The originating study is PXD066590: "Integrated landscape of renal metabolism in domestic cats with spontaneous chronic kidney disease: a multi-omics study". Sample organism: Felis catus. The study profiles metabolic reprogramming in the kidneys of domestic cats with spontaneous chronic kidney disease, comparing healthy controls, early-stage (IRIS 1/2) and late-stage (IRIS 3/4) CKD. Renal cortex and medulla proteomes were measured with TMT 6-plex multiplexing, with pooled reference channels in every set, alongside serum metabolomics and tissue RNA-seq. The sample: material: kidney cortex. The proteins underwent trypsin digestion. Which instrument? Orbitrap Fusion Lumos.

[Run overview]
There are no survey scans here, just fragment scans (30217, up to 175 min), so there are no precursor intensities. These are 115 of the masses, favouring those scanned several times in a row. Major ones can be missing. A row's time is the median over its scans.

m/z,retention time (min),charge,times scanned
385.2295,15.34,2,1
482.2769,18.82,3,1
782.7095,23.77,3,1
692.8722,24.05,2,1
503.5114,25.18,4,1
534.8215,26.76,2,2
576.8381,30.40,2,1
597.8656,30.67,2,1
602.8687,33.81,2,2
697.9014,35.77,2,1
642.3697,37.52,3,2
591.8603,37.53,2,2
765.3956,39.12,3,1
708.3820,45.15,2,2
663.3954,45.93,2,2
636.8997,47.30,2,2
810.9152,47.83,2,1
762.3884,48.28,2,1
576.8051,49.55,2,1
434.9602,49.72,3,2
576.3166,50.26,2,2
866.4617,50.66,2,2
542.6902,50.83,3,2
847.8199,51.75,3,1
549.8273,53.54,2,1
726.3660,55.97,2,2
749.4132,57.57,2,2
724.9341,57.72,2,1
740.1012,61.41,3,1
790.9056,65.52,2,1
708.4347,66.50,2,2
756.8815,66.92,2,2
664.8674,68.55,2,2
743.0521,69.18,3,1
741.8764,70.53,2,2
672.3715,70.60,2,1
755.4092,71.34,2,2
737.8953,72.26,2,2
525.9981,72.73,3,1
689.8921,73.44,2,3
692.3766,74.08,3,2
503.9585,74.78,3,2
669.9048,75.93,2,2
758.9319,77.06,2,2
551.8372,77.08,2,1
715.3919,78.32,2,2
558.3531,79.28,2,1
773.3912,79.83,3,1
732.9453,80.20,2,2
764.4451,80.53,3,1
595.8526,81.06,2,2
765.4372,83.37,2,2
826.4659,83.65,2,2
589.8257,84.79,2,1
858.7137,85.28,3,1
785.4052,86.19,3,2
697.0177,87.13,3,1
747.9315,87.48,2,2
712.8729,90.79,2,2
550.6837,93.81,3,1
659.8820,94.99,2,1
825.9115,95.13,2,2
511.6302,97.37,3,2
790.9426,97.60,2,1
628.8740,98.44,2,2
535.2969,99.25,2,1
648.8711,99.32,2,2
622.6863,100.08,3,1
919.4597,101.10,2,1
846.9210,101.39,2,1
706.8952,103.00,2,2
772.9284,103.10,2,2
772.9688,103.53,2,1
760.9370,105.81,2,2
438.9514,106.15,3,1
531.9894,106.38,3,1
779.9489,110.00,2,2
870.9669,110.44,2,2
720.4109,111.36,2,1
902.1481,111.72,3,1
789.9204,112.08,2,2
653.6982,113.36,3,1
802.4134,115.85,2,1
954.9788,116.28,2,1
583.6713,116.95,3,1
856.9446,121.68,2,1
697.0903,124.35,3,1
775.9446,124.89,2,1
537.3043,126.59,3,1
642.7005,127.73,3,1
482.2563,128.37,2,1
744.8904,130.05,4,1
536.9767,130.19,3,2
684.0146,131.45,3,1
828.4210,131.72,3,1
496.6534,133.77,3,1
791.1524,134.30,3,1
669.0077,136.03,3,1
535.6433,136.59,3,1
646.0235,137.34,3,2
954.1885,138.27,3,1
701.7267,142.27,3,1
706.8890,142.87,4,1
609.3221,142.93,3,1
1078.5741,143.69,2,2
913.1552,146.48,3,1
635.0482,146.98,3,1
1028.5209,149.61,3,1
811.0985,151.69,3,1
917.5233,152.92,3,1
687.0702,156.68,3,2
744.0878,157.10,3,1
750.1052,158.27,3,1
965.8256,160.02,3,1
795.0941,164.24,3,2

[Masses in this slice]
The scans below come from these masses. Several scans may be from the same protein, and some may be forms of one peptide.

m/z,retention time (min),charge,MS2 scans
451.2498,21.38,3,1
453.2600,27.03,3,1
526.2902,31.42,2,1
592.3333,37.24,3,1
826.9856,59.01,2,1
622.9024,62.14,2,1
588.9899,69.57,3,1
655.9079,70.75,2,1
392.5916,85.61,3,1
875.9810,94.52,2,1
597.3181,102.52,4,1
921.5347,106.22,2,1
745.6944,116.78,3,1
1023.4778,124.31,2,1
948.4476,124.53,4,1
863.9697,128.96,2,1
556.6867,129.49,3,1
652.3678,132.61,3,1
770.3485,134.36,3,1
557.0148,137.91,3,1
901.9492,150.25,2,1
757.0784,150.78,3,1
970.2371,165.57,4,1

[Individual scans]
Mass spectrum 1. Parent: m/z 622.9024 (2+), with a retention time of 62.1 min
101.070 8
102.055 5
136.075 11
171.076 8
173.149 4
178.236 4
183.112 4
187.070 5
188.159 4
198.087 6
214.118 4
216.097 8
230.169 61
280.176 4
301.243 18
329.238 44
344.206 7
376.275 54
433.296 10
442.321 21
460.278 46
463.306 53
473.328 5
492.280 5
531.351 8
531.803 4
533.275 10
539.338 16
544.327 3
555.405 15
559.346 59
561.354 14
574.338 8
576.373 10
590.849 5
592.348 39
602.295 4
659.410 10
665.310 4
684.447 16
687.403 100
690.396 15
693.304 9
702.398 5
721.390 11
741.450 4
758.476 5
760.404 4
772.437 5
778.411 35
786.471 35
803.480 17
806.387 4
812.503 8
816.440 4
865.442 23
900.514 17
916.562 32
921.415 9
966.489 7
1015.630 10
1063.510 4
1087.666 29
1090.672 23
Rank 1: (+229.16)-VLLEQGK(+229.16) 0.99
Protein: Citrate synthase (CS, A0ABI7ZYG6)
Peak assignments: 230.169: cleaved tag, 376.275: y1, 329.238: b1, 916.562: y6, 442.321: b2, 301.243: a1, 803.480: y5, 684.447: b4, 555.405: b3, 690.396: y4, 561.354: y3, 433.296: y2, 101.070: imm. Q, 812.503: b5, 102.055: imm. E, 544.327: y3-NH3

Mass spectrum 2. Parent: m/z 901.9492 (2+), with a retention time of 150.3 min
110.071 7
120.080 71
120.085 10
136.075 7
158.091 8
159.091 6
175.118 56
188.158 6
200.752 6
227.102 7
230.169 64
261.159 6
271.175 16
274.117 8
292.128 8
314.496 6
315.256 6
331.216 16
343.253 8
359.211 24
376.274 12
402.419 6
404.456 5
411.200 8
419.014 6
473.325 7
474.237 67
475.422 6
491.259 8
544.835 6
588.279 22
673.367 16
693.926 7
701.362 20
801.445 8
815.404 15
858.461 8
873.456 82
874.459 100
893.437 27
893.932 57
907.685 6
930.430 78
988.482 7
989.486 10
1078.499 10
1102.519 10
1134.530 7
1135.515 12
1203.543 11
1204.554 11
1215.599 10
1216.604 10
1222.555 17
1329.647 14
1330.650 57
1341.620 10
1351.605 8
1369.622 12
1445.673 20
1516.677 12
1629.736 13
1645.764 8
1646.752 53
Rank 1: (+229.16)-EDNLNDFGSFFLR 0.99
Protein: PROP1-like PPR domain-containing protein (LRPPRC, A0ABI7XU63)
Peak assignments: 873.456: y7, 930.430: b6, 120.080: imm. F, 474.237: b2, 230.169: cleaved tag, 893.932: prec-NH3^2 isotope, 175.118: y1, 893.437: prec-NH3^2, 359.211: b1, 588.279: b3, 701.362: b4, 331.216: a1, 673.367: a4, 271.175: y2-NH3, 815.404: b5, 1329.647: y11, 1204.554: b9-H2O isotope, 1203.543: b9-H2O, 1102.519: y9, 1216.604: y10 isotope, 1215.599: y10, 274.117: FGS-H2O internal, 292.128: FGS internal, 158.091: y1-NH3, 988.482: y8, 261.159: FL internal

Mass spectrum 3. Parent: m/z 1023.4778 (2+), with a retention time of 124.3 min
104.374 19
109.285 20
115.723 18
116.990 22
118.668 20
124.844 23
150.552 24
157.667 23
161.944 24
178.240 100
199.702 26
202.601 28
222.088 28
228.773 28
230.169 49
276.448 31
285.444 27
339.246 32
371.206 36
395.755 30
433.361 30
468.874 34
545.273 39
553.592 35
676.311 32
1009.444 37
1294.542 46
Rank 1: (+229.16)-EGEMGFEPC(+57.02)YTEVLR 0.60
Protein: nucleoside diphosphate phosphatase (ENTPD5, A0ABI8A8Q8), if the peptide is right
Peak assignments: 230.169: cleaved tag, 545.273: b3, 1009.444: b7, 676.311: b4

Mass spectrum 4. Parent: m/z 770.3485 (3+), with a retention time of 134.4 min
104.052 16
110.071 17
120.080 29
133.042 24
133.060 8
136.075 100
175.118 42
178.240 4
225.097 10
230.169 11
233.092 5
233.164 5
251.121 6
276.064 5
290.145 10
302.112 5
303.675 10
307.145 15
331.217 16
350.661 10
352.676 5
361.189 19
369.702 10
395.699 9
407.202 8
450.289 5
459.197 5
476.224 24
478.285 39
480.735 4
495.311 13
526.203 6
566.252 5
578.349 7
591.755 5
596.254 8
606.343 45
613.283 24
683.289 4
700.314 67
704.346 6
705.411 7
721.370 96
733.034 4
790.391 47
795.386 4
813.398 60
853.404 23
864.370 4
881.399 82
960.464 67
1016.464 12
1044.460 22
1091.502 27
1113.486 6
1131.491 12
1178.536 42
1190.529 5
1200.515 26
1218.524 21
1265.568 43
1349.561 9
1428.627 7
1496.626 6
Rank 1: (+229.16)-TFQDC(+57.02)YSSMFLSHWDR 0.99
Protein: Enoyl-CoA hydratase, mitochondrial (A0ABI7X9J1)
Peak assignments: 136.075: imm. Y, 721.370: b4, 881.399: b5, 960.464: y7, 700.314: y5, 813.398: y6, 606.343: b3, 1265.568: y10, 1178.536: y9, 175.118: y1, 478.285: b2, 120.080: imm. F, 1091.502: y8, 1200.515: b8-H2O, 476.224: y3, 613.283: y4, 133.042: imm. C(cam), 853.404: a5, 1044.460: b6, 1218.524: b8, 110.071: imm. H, 104.052: imm. M, 331.217: b1, 307.145: y4^2, 1131.491: b7, 1016.464: a6, 230.169: cleaved tag, 225.097: SH internal, 290.145: y2, 350.661: y5^2, 1349.561: b9, 407.202: y6^2, 596.254: y4-NH3, 1428.627: y11, 578.349: a3, 1113.486: b7-H2O, 526.203: SHWD internal, 1496.626: b10, 704.346: b4-NH3, 1190.529: a8, 276.064: DC(+57.02) internal, 302.112: WD internal, 450.289: a2, 459.197: y3-NH3, 864.370: b5-NH3, 795.386: y6-H2O, 683.289: y5-NH3, 480.735: y7^2

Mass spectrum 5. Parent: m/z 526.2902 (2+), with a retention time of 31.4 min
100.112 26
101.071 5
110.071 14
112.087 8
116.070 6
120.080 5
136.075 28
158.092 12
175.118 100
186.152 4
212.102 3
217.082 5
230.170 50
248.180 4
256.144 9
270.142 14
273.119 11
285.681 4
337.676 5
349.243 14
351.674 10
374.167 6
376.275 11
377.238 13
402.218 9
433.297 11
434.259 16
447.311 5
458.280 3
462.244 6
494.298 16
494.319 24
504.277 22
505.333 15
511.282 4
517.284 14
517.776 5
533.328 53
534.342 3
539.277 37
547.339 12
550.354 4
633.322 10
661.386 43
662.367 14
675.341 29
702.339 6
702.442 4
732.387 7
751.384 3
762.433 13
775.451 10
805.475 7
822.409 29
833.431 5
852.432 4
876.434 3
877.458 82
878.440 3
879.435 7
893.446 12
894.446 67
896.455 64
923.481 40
Rank 1: (+229.16)-FGVQTDR 0.98
Protein: SH3 domain-containing protein (CTTN, A0ABI8AHD7)
Peak assignments: 175.118: y1, 877.458: b6, 533.328: b3, 230.170: cleaved tag, 661.386: b4, 675.341: y6, 434.259: b2, 505.333: a3, 349.243: a1, 517.284: prec-H2O^2, 377.238: b1, 762.433: b5, 158.092: y1-NH3, 273.119: y2-NH3, 112.087: imm. R-NH3, 374.167: y3-NH3, 517.776: prec-NH3^2, 120.080: imm. F, 101.071: imm. Q

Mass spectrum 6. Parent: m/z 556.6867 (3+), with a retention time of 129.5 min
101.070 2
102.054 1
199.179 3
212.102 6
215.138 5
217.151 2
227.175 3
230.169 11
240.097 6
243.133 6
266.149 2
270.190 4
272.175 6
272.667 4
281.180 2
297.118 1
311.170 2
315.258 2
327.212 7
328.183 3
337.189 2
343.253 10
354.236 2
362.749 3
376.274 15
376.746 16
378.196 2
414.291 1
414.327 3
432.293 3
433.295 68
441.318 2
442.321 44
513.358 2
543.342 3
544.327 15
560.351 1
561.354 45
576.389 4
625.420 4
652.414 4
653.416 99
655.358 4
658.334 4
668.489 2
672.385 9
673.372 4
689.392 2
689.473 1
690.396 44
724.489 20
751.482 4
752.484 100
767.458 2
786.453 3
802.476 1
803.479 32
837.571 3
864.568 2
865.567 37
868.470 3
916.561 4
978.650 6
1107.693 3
Compared with scan 1, the neutral mass is about 423.25 Da heavier. The peaks in common include that scan's y1, y2, y3, y4, y5 and y6. Shifted by that mass: scan 1's b1 to 752.484 (b5 here), b2 to 865.567 (b6 here), b3 to 978.650 (b7 here), b4 to 1107.693 (b8 here).
Rank 1: (+229.16)-IVPNVLLEQGK(+229.16) 0.99
Protein: Citrate synthase (CS, A0ABI7ZYG6)
Peak assignments: 752.484: b5, 653.416: b4, 433.295: y2, 561.354: y3, 690.396: y4, 442.321: b2, 865.567: b6, 803.479: y5, 724.489: a5, 376.274: y1, 544.327: y3-NH3, 230.169: cleaved tag, 343.253: b1, 672.385: y4-H2O, 243.133: LE internal, 212.102: PN internal, 978.650: b7, 215.138: LE-CO internal, 916.561: y6, 673.372: y4-NH3, 272.667: y3-NH3^2, 625.420: a4, 199.179: LL-CO internal, 543.342: y3-H2O, 786.453: y5-NH3, 837.571: a6, 1107.693: b8, 414.327: a2, 227.175: LL internal, 315.258: a1, 311.170: VPN internal, 217.151: y2^2, 101.070: imm. Q, 337.189: y4-NH3^2, 281.180: y3^2, 102.054: imm. E
Another precursor seems to contribute: (+229.16)-GQDAGPLLISLK(+229.16)/3 at m/z 557.35, with 576.389: y3, 658.334: b5, 689.473: y4, 868.470: b7

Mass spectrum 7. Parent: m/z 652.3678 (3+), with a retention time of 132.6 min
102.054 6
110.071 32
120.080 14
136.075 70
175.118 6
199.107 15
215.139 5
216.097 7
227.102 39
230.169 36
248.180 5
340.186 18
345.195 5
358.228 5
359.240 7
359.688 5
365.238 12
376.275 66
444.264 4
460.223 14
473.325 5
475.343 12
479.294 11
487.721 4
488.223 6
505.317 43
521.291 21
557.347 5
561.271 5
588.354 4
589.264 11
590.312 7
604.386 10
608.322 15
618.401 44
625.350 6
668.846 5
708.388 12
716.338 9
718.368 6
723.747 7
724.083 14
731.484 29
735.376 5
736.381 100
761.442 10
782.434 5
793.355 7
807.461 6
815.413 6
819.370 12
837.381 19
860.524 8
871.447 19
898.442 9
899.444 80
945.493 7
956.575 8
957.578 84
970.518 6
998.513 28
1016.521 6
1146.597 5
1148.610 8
Rank 1: (+229.16)-AGYSQYVPEILEK(+229.16) 0.99
Protein: PROP1-like PPR domain-containing protein (LRPPRC, A0ABI7XU63)
Peak assignments: 736.381: b5, 957.578: y6, 899.444: b6, 136.075: imm. Y, 376.275: y1, 618.401: y3, 505.317: y2, 227.102: PE internal, 230.169: cleaved tag, 731.484: y4, 998.513: b7, 521.291: b3, 871.447: a6, 340.186: PEI internal, 199.107: PE-CO internal, 608.322: b4, 708.388: a5, 479.294: y6^2, 860.524: y5, 590.312: b4-H2O, 216.097: SQ internal, 102.054: imm. E, 970.518: a7, 718.368: b5-H2O, 358.228: b2

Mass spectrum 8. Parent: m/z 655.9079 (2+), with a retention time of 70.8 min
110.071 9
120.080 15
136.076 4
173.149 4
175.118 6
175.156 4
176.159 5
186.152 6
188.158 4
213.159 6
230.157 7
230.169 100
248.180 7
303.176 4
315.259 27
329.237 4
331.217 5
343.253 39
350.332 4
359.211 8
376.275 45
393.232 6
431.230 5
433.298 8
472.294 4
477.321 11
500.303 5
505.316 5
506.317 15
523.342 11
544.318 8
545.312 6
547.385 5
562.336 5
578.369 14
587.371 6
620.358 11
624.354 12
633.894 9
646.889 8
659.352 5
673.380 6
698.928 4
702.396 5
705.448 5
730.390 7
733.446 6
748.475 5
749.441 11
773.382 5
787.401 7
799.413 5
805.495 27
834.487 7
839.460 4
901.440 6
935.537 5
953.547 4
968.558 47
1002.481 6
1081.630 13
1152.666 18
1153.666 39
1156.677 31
Rank 1: (+229.16)-IYGGLTTK(+229.16) 0.99
Protein: BRO1 domain-containing protein (PDCD6IP, A0ABI7WBL9)
Peak assignments: 230.169: cleaved tag, 968.558: y7, 376.275: y1, 343.253: b1, 805.495: y6, 315.259: a1, 506.317: b2, 578.369: y3, 477.321: y2, 620.358: b4, 834.487: b6, 733.446: b5, 705.448: a5, 748.475: y5, 935.537: b7, 136.076: imm. Y

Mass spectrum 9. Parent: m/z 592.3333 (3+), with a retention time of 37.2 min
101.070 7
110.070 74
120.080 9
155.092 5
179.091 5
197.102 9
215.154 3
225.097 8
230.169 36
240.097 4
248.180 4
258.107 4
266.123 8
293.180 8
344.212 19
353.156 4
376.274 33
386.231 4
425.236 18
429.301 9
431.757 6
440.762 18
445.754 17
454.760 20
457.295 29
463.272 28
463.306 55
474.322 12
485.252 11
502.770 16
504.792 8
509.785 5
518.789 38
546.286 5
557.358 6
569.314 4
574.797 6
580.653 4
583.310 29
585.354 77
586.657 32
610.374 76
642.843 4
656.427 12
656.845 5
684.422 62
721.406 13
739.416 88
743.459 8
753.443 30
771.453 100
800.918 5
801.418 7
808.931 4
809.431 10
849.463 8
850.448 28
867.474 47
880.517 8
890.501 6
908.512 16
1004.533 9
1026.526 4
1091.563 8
Rank 1: (+229.16)-NIQVSHQEFSK(+229.16) 0.99
Protein: BRO1 domain-containing protein (PDCD6IP, A0ABI7WBL9)
Peak assignments: 771.453: b5, 739.416: y4, 585.354: b3, 610.374: y3, 110.070: imm. H, 684.422: b4, 463.306: y2, 867.474: y5, 518.789: b7^2, 230.169: cleaved tag, 376.274: y1, 586.657: prec-NH3^3, 753.443: b5-H2O, 583.310: b8^2, 457.295: b2, 850.448: y5-NH3, 454.760: b6^2, 344.212: b1, 425.236: y5-H2O^2, 445.754: b6-H2O^2, 502.770: y6^2, 908.512: b6, 721.406: y4-H2O, 656.427: a4, 429.301: a2, 197.102: SH-CO internal, 120.080: imm. F, 1004.533: y6, 1091.563: y7, 849.463: y5-H2O, 880.517: a6, 743.459: a5, 266.123: HQ internal, 225.097: SH internal, 101.070: imm. Q, 890.501: b6-H2O, 557.358: a3, 574.797: b8-NH3^2, 509.785: b7-H2O^2, 546.286: y7^2, 656.845: b9^2, 240.097: QE-H2O internal, 258.107: QE internal, 353.156: SHQ internal

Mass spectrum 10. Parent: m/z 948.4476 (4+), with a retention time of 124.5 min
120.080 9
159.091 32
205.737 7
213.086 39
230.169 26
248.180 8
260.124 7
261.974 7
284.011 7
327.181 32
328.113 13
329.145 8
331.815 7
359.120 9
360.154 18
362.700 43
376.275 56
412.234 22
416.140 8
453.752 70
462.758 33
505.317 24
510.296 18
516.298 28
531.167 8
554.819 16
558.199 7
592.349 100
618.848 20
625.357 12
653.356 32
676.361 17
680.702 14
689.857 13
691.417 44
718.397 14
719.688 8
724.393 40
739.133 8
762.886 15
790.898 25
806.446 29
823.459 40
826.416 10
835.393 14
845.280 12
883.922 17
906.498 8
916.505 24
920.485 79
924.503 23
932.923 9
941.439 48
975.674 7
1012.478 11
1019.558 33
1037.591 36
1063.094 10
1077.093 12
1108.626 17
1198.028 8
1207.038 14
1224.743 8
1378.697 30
Rank 1: (+229.16)-ASAGHAVTIAQDDGGADDWETDPDFVNDVSEK(+229.16) 0.99
Protein: SH3 domain-containing protein (CTTN, A0ABI8AHD7)
Peak assignments: 592.349: y3, 920.485: y6, 453.752: b8-H2O^2, 376.275: y1, 941.439: b18^2, 691.417: y4, 362.700: b6^2, 724.393: b6, 823.459: b7, 213.086: DP internal, 1037.591: b9, 462.758: b8^2, 1019.558: y7, 327.181: b5^2, 159.091: imm. W, 653.356: b5, 1378.697: y10, 806.446: y5, 516.298: b4, 230.169: cleaved tag, 790.898: b15^2, 505.317: y2, 924.503: b8, 412.234: b7^2, 618.848: b11^2, 360.154: PDF internal, 510.296: b9-H2O^2, 676.361: b12^2, 1108.626: b10, 883.922: b17^2, 554.819: b10^2, 1207.038: b22^2, 689.857: y10^2, 328.113: DPD internal, 625.357: a5, 826.416: b16^2, 120.080: imm. F, 932.923: b18-NH3^2, 359.120: QDD internal, 416.140: QDDG internal, 329.145: VND internal, 1198.028: b22-H2O^2, 906.498: b8-H2O

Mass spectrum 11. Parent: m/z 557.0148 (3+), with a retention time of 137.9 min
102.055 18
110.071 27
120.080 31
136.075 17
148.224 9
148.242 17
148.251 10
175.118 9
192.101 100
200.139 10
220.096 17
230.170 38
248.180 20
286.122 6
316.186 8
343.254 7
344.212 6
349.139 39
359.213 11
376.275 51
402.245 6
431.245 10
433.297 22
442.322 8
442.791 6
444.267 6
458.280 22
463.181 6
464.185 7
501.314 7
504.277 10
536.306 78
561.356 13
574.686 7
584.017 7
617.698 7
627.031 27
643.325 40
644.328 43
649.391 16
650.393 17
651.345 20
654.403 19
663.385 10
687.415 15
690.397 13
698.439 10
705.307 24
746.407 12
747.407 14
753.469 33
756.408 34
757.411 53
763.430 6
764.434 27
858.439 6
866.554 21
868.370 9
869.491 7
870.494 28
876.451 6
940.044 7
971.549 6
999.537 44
Compared with scan 6, the neutral mass is about 0.98 Da heavier. Recurring here: that scan's b1, b2, y1, y2, y3 and y4. Shifted by that mass: scan 6's b4 to 654.403, b5 to 753.469, b6 to 866.554.
Rank 1: (+229.16)-IVPN(+0.98)VLLEQGK(+229.16) 0.98
Protein: Citrate synthase (CS, A0ABI7ZYG6)
Peak assignments: 376.275: y1, 230.170: cleaved tag, 753.469: b5, 433.297: y2, 866.554: b6, 654.403: b4, 102.055: imm. E, 561.356: y3, 690.397: y4, 442.322: b2, 343.254: b1, 402.245: y5^2

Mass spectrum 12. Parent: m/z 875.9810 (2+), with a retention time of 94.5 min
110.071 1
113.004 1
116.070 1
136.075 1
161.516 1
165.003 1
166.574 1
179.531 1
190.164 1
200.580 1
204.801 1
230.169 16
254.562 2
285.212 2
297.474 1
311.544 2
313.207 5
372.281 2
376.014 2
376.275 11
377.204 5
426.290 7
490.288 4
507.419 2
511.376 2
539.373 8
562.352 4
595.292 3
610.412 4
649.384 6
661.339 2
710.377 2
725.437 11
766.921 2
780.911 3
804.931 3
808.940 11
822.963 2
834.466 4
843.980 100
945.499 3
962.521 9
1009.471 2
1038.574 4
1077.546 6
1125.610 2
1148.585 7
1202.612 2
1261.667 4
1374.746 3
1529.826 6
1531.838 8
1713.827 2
Rank 1: none found

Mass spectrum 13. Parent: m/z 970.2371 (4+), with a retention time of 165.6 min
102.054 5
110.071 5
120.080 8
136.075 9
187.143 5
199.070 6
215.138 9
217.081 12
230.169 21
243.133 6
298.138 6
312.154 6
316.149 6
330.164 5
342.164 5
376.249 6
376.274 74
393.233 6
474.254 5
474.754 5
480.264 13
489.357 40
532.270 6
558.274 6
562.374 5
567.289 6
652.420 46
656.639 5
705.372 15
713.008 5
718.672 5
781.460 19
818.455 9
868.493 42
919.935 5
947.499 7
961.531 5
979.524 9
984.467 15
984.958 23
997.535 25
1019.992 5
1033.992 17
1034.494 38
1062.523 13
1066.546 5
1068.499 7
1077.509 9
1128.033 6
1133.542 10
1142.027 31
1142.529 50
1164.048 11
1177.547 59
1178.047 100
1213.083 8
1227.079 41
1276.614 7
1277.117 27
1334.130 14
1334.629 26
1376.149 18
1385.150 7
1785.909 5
Rank 1: (+229.16)-YSPQLEDAGSEEFREVSEAVVDTLESEYLK(+229.16) 0.99
Protein: Heparan sulfate proteoglycan 2 (HSPG2, A0ABI8AJX6)
Peak assignments: 1178.047: b19^2 isotope, 376.274: y1, 1177.547: b19^2, 1142.529: b18^2 isotope, 652.420: y3, 868.493: y5, 1227.079: b20^2, 489.357: y2, 1034.494: b16^2 isotope, 1142.027: b18^2, 1334.629: b22^2 isotope, 997.535: y6, 230.169: cleaved tag, 781.460: y4, 1376.149: b23-NH3^2, 1033.992: b16^2, 705.372: b4, 1334.130: b22^2, 1062.523: b7, 480.264: b2, 217.081: SE internal, 1077.509: b17^2, 136.075: imm. Y, 215.138: TL internal, 979.524: y6-H2O, 818.455: b5, 120.080: imm. F, 1068.499: b17-H2O^2, 947.499: b6, 1276.614: b21^2, 298.138: EVS-H2O internal, 312.154: DTL-H2O internal, 316.149: EVS internal, 393.233: b1, 243.133: LE internal, 199.070: SE-H2O internal, 187.143: TL-CO internal, 102.054: imm. E, 919.935: b14^2, 330.164: DTL internal

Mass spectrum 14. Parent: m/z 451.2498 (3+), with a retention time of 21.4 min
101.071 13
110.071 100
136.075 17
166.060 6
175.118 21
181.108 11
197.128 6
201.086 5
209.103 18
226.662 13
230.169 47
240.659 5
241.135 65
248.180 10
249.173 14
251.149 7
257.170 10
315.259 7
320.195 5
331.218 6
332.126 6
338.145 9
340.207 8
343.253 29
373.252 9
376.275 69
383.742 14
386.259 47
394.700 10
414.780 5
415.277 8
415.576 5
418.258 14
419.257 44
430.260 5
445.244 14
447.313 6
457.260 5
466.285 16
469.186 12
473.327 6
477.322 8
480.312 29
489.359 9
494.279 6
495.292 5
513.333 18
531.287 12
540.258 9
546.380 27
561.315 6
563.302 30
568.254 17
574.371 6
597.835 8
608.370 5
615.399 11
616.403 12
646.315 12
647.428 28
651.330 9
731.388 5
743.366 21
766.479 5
Rank 1: (+229.16)-LHQPDEVQR with an M+1 precursor 0.99
Protein: nucleoside diphosphate phosphatase (ENTPD5, A0ABI8A8Q8)
Peak assignments: 110.071: imm. H, 230.169: cleaved tag, 480.312: b2, 343.253: b1, 743.366: y6, 175.118: y1, 445.244: prec-NH3^3, 101.071: imm. Q, 531.287: y4, 646.315: y5, 315.259: a1, 608.370: b3, 240.659: b2^2

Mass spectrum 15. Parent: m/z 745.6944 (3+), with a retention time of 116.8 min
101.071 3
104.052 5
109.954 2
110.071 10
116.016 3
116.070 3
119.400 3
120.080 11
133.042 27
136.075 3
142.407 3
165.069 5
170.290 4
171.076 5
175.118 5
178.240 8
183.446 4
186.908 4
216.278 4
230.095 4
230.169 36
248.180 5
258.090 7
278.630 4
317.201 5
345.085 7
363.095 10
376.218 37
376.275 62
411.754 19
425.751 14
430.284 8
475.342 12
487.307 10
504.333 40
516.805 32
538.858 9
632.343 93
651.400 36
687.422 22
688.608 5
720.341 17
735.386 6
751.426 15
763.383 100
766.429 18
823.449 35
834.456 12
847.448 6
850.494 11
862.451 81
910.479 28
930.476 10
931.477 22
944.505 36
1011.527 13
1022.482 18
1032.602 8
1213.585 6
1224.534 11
Rank 1: (+229.16)-SLSDMVC(+57.02)SDTSGDFQK(+229.16) 0.99
Protein: Annexin (ANXA13, A0ABI7YC11)
Peak assignments: 763.383: b5, 632.343: b4, 862.451: b6, 376.275: y1, 504.333: y2, 651.400: y3, 230.169: cleaved tag, 823.449: y5, 910.479: y6, 133.042: imm. C(cam), 1022.482: b7, 766.429: y4, 1011.527: y7, 834.456: a6, 1224.534: b9, 120.080: imm. F, 487.307: y2-NH3, 363.095: C(+57.02)SD internal, 430.284: b2, 345.085: C(+57.02)SD-H2O internal, 1213.585: y9, 735.386: a5, 104.052: imm. M, 317.201: b1, 101.071: imm. Q
Another precursor seems to contribute: (+229.16)-VHLGDVISIQPC(+57.02)PDVK(+229.16)/3 at m/z 745.76, with 475.342: y2, 687.422: y4, 751.426: b5, 847.448: y5, 850.494: b6, 944.505: y6

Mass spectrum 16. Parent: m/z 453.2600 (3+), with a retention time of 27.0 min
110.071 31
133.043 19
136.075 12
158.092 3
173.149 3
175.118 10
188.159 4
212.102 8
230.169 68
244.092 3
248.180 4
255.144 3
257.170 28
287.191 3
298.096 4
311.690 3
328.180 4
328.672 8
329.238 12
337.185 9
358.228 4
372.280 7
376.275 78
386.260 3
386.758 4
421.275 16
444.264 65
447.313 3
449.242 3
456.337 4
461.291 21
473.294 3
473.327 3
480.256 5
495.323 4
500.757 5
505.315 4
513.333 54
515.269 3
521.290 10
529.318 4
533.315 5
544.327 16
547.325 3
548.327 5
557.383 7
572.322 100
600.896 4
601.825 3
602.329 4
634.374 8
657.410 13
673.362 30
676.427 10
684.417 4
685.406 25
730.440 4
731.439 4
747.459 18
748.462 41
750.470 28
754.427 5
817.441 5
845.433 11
Rank 1: (+229.16)-VDQIC(+57.02)HK(+229.16) 0.99
Protein: SUMO-activating enzyme subunit 1 (SAE1, A0ABI8AEC6)
Peak assignments: 572.322: b3, 376.275: y1, 230.169: cleaved tag, 444.264: b2, 513.333: y2, 110.071: imm. H, 673.362: y3, 257.170: y2^2, 685.406: b4, 133.043: imm. C(cam), 544.327: a3, 657.410: a4, 329.238: b1, 845.433: b5, 337.185: y3^2, 328.672: y3-NH3^2, 817.441: a5, 298.096: C(+57.02)H internal, 495.323: y2-H2O, 449.242: y5-NH3^2, 244.092: DQ internal, 515.269: y6^2

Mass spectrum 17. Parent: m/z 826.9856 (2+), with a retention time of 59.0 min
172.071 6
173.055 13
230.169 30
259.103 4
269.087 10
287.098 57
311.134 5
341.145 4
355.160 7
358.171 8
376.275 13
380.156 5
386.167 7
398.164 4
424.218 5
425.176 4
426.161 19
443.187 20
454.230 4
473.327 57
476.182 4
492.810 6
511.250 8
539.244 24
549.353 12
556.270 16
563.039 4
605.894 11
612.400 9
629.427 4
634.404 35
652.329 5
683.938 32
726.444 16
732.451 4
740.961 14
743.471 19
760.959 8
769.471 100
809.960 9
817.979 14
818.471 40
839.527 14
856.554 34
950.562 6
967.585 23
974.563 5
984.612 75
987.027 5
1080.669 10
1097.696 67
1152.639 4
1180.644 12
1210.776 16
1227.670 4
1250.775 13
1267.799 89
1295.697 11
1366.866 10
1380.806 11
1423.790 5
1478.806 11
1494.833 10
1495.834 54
Rank 1: DGNVGLIQLNRPK(+229.16) 0.99
Protein: Enoyl-CoA hydratase, mitochondrial (A0ABI7X9J1)
Peak assignments: 769.471: y12^2, 1267.799: y9, 984.612: y6, 1097.696: y7, 473.327: y2, 287.098: b3, 818.471: prec-NH3^2, 634.404: y9^2, 856.554: y5, 683.938: y10^2, 230.169: cleaved tag, 539.244: b6-NH3, 967.585: y6-NH3, 443.187: b5, 743.471: y4, 426.161: b5-NH3, 1210.776: y8, 556.270: b6, 726.444: y4-NH3, 740.961: y11^2, 817.979: prec-H2O^2, 839.527: y5-NH3, 1250.775: y9-NH3, 376.275: y1, 173.055: b2, 549.353: y7^2, 1180.644: b11, 605.894: y8^2, 269.087: b3-H2O, 1366.866: y10, 1080.669: y7-NH3, 612.400: y3-NH3, 760.959: y12-NH3^2, 358.171: a4, 386.167: b4, 172.071: GN internal, 492.810: y6^2, 652.329: b7-NH3, 629.427: y3, 425.176: b5-H2O, 732.451: y11-NH3^2, 1152.639: a11, 259.103: a3

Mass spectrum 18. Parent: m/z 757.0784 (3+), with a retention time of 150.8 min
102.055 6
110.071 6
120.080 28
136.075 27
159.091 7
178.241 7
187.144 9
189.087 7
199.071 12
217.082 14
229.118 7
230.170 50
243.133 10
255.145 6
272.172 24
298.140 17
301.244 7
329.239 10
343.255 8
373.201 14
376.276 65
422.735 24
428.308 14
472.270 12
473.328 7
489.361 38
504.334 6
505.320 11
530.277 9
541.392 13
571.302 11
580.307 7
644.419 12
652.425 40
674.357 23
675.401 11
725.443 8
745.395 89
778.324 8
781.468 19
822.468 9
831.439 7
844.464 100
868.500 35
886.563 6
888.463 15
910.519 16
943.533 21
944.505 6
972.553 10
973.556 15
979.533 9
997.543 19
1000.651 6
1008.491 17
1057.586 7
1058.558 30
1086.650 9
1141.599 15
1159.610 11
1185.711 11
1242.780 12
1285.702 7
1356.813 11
Compared with scan 13, this peptide measures about 1608.71 Da lighter. Shared peaks include scan 13's y1, y2, y3, y4, y5 and y6.
Rank 1: (+229.16)-EVSEAVVDTLESEYLK(+229.16) 0.98
Protein: Heparan sulfate proteoglycan 2 (HSPG2, A0ABI8AJX6)
Peak assignments: 844.464: b6, 745.395: b5, 376.276: y1, 230.170: cleaved tag, 652.425: y3, 489.361: y2, 868.500: y5, 1058.558: b8, 136.075: imm. Y, 674.357: b4, 943.533: b7, 997.543: y6, 781.468: y4, 1141.599: b9-H2O, 217.082: SE internal, 199.071: SE-H2O internal, 1159.610: b9, 243.133: LE internal, 979.533: y6-H2O, 189.087: SE-CO internal, 102.055: imm. E

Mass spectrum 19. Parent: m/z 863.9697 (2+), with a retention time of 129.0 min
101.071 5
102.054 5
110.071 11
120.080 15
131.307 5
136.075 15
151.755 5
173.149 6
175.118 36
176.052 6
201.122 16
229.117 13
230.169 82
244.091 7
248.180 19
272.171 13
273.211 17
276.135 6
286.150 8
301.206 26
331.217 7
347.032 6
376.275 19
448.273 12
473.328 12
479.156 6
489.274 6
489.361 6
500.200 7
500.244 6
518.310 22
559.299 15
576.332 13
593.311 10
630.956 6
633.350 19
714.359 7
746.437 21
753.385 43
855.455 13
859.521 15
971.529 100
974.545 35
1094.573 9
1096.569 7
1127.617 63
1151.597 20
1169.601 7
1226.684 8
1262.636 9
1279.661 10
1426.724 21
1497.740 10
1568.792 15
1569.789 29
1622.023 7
Rank 1: (+229.16)-AFQGLLDTYSVQR 0.99
Protein: Nicotinate phosphoribosyltransferase (NAPRT, A0ABI7VUL0)
Peak assignments: 230.169: cleaved tag, 753.385: y6, 175.118: y1, 974.545: b7, 301.206: b1, 1426.724: y12, 746.437: b5, 1151.597: y10, 633.350: b4, 273.211: a1, 201.122: LD-CO internal, 559.299: b3-NH3, 136.075: imm. Y, 120.080: imm. F, 859.521: b6, 576.332: b3, 229.117: LD internal, 855.455: prec-NH3^2, 448.273: b2, 1279.661: y11, 1262.636: y11-NH3, 1094.573: y9, 286.150: y2-NH3, 276.135: FQ internal, 489.274: y4, 101.071: imm. Q

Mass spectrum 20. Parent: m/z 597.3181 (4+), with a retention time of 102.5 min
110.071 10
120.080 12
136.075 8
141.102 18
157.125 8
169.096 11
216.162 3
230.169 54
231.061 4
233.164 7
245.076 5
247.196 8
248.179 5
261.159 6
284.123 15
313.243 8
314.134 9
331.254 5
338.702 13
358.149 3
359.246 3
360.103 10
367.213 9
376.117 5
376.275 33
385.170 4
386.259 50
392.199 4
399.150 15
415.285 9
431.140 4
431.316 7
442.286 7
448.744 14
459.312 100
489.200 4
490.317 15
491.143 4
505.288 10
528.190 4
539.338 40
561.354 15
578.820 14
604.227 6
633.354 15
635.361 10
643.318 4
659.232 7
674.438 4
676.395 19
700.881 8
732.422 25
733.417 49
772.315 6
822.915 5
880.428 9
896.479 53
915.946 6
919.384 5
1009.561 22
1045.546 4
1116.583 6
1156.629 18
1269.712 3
Rank 1: none found

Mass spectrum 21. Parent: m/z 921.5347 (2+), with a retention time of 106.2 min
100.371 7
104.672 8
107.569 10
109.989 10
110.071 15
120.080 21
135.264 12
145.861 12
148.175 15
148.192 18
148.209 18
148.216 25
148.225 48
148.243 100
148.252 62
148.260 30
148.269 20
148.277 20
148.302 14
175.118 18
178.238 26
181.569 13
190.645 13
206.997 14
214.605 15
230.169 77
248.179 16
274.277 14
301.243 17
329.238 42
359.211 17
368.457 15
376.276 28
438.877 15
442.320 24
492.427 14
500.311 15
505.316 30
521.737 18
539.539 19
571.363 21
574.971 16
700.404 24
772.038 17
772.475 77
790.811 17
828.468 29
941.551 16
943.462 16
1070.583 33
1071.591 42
Rank 1: (+229.16)-VIEEQLEPAVEK(+229.16) 0.99
Protein: PROP1-like PPR domain-containing protein (LRPPRC, A0ABI7XU63)
Peak assignments: 230.169: cleaved tag, 772.475: y5, 1071.591: b7 isotope, 329.238: b1, 1070.583: b7, 505.316: y2, 828.468: b5, 376.276: y1, 442.320: b2, 700.404: b4, 571.363: b3, 301.243: a1, 941.551: b6

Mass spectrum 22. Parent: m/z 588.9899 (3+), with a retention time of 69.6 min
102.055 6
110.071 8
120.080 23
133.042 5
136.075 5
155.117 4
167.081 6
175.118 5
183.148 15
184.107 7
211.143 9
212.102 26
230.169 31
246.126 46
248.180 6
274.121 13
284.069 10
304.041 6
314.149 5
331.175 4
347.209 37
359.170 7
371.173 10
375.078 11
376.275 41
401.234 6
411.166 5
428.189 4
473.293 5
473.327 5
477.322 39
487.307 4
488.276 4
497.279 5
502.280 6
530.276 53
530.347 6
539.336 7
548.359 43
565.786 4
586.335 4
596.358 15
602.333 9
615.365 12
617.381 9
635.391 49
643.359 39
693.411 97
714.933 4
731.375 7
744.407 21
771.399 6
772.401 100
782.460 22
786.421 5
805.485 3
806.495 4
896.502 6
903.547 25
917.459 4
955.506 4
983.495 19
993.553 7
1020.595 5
Rank 1: (+229.16)-GNEIEPNFSATK(+229.16) 0.99
Protein: Arpin (LOC102901344, A0ABI7YP83)
Peak assignments: 772.401: b5, 530.276: b3, 635.391: y4, 548.359: y3, 376.275: y1, 643.359: b4, 477.322: y2, 230.169: cleaved tag, 212.102: PN internal, 120.080: imm. F, 782.460: y5, 744.407: a5, 983.495: b7, 615.365: a4, 617.381: y4-H2O, 184.107: PN-CO internal, 993.553: y7, 731.375: y11-NH3^2, 359.170: PNF internal, 896.502: y6, 401.234: b2, 502.280: a3, 530.347: y3-H2O, 102.055: imm. E, 497.279: y7^2, 955.506: a7, 488.276: y7-H2O^2

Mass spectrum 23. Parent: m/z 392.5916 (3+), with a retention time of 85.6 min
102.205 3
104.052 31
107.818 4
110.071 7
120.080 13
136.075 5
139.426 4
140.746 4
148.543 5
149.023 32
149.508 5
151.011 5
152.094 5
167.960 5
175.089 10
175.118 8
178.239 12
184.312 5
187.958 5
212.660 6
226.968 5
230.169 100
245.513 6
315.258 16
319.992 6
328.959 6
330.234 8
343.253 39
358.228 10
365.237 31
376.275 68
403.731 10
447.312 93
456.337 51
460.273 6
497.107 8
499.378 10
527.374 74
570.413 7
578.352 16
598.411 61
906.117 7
Rank 1: (+229.16)-IIAAMAK(+229.16) 0.99
Protein: Enoyl-CoA hydratase, mitochondrial (A0ABI7X9J1)
Peak assignments: 230.169: cleaved tag, 447.312: y2, 527.374: b3, 376.275: y1, 598.411: b4, 456.337: b2, 343.253: b1, 104.052: imm. M, 578.352: y3, 315.258: a1, 499.378: a3, 570.413: a4

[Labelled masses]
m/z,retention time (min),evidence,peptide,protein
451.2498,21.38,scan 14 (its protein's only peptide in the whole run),(+229.16)-LHQPDEVQR with an M+1 precursor,ENTPD5 (rests on one peptide)
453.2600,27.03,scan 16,(+229.16)-VDQIC(+57.02)HK(+229.16),SAE1
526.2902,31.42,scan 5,(+229.16)-FGVQTDR,CTTN
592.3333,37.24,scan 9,(+229.16)-NIQVSHQEFSK(+229.16),PDCD6IP
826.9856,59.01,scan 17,DGNVGLIQLNRPK(+229.16),"Enoyl-CoA hydratase, mitochondrial (A0ABI7X9J1)"
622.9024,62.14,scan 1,(+229.16)-VLLEQGK(+229.16),Citrate synthase (A0ABI7ZYG6)
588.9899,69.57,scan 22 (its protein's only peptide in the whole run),(+229.16)-GNEIEPNFSATK(+229.16),Arpin (A0ABI7YP83) (rests on one peptide)
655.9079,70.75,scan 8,(+229.16)-IYGGLTTK(+229.16),PDCD6IP
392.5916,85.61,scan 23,(+229.16)-IIAAMAK(+229.16),"Enoyl-CoA hydratase, mitochondrial (A0ABI7X9J1)"
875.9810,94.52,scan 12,unknown,-
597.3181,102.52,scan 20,unknown,-
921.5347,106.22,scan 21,(+229.16)-VIEEQLEPAVEK(+229.16),LRPPRC
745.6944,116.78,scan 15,(+229.16)-SLSDMVC(+57.02)SDTSGDFQK(+229.16),ANXA13
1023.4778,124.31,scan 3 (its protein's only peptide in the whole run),(+229.16)-EGEMGFEPC(+57.02)YTEVLR (uncertain),"ENTPD5, if the peptide is right (rests on one peptide)"
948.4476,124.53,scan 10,(+229.16)-ASAGHAVTIAQDDGGADDWETDPDFVNDVSEK(+229.16),CTTN
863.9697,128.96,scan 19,(+229.16)-AFQGLLDTYSVQR,NAPRT
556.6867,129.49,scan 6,(+229.16)-IVPNVLLEQGK(+229.16),Citrate synthase (A0ABI7ZYG6)
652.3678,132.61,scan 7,(+229.16)-AGYSQYVPEILEK(+229.16),LRPPRC
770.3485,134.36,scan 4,(+229.16)-TFQDC(+57.02)YSSMFLSHWDR,"Enoyl-CoA hydratase, mitochondrial (A0ABI7X9J1)"
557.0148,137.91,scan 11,(+229.16)-IVPN(+0.98)VLLEQGK(+229.16),Citrate synthase (A0ABI7ZYG6)
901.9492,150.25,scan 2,(+229.16)-EDNLNDFGSFFLR,LRPPRC
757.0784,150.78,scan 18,(+229.16)-EVSEAVVDTLESEYLK(+229.16),HSPG2
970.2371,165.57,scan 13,(+229.16)-YSPQLEDAGSEEFREVSEAVVDTLESEYLK(+229.16),HSPG2

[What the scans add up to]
- Scans 1, 6 and 11: 2 peptides of Citrate synthase (CS, A0ABI7ZYG6). These scans cover residues 397-407 of its 480 residues.
- Scans 2, 7 and 21: 3 peptides of PROP1-like PPR domain-containing protein (LRPPRC, A0ABI7XU63). These scans cover residues 315-327, 366-378 and 1235-1246 of its 1404 residues.
- Scans 4, 17 and 23: 3 peptides of Enoyl-CoA hydratase, mitochondrial (A0ABI7X9J1). These scans cover residues 268-280, 331-346 and 459-465 of its 514 residues.
- Scans 5 and 10: 2 peptides of SH3 domain-containing protein (CTTN, A0ABI8AHD7). These scans cover residues 4-35 and 236-242 of its 770 residues.
- Scans 8 and 9: 2 peptides of BRO1 domain-containing protein (PDCD6IP, A0ABI7WBL9). These scans cover residues 612-619 and 633-643 of its 882 residues.
- Scans 13 and 18: 2 peptides of Heparan sulfate proteoglycan 2 (HSPG2, A0ABI8AJX6). These scans cover residues 96-125 of its 4418 residues.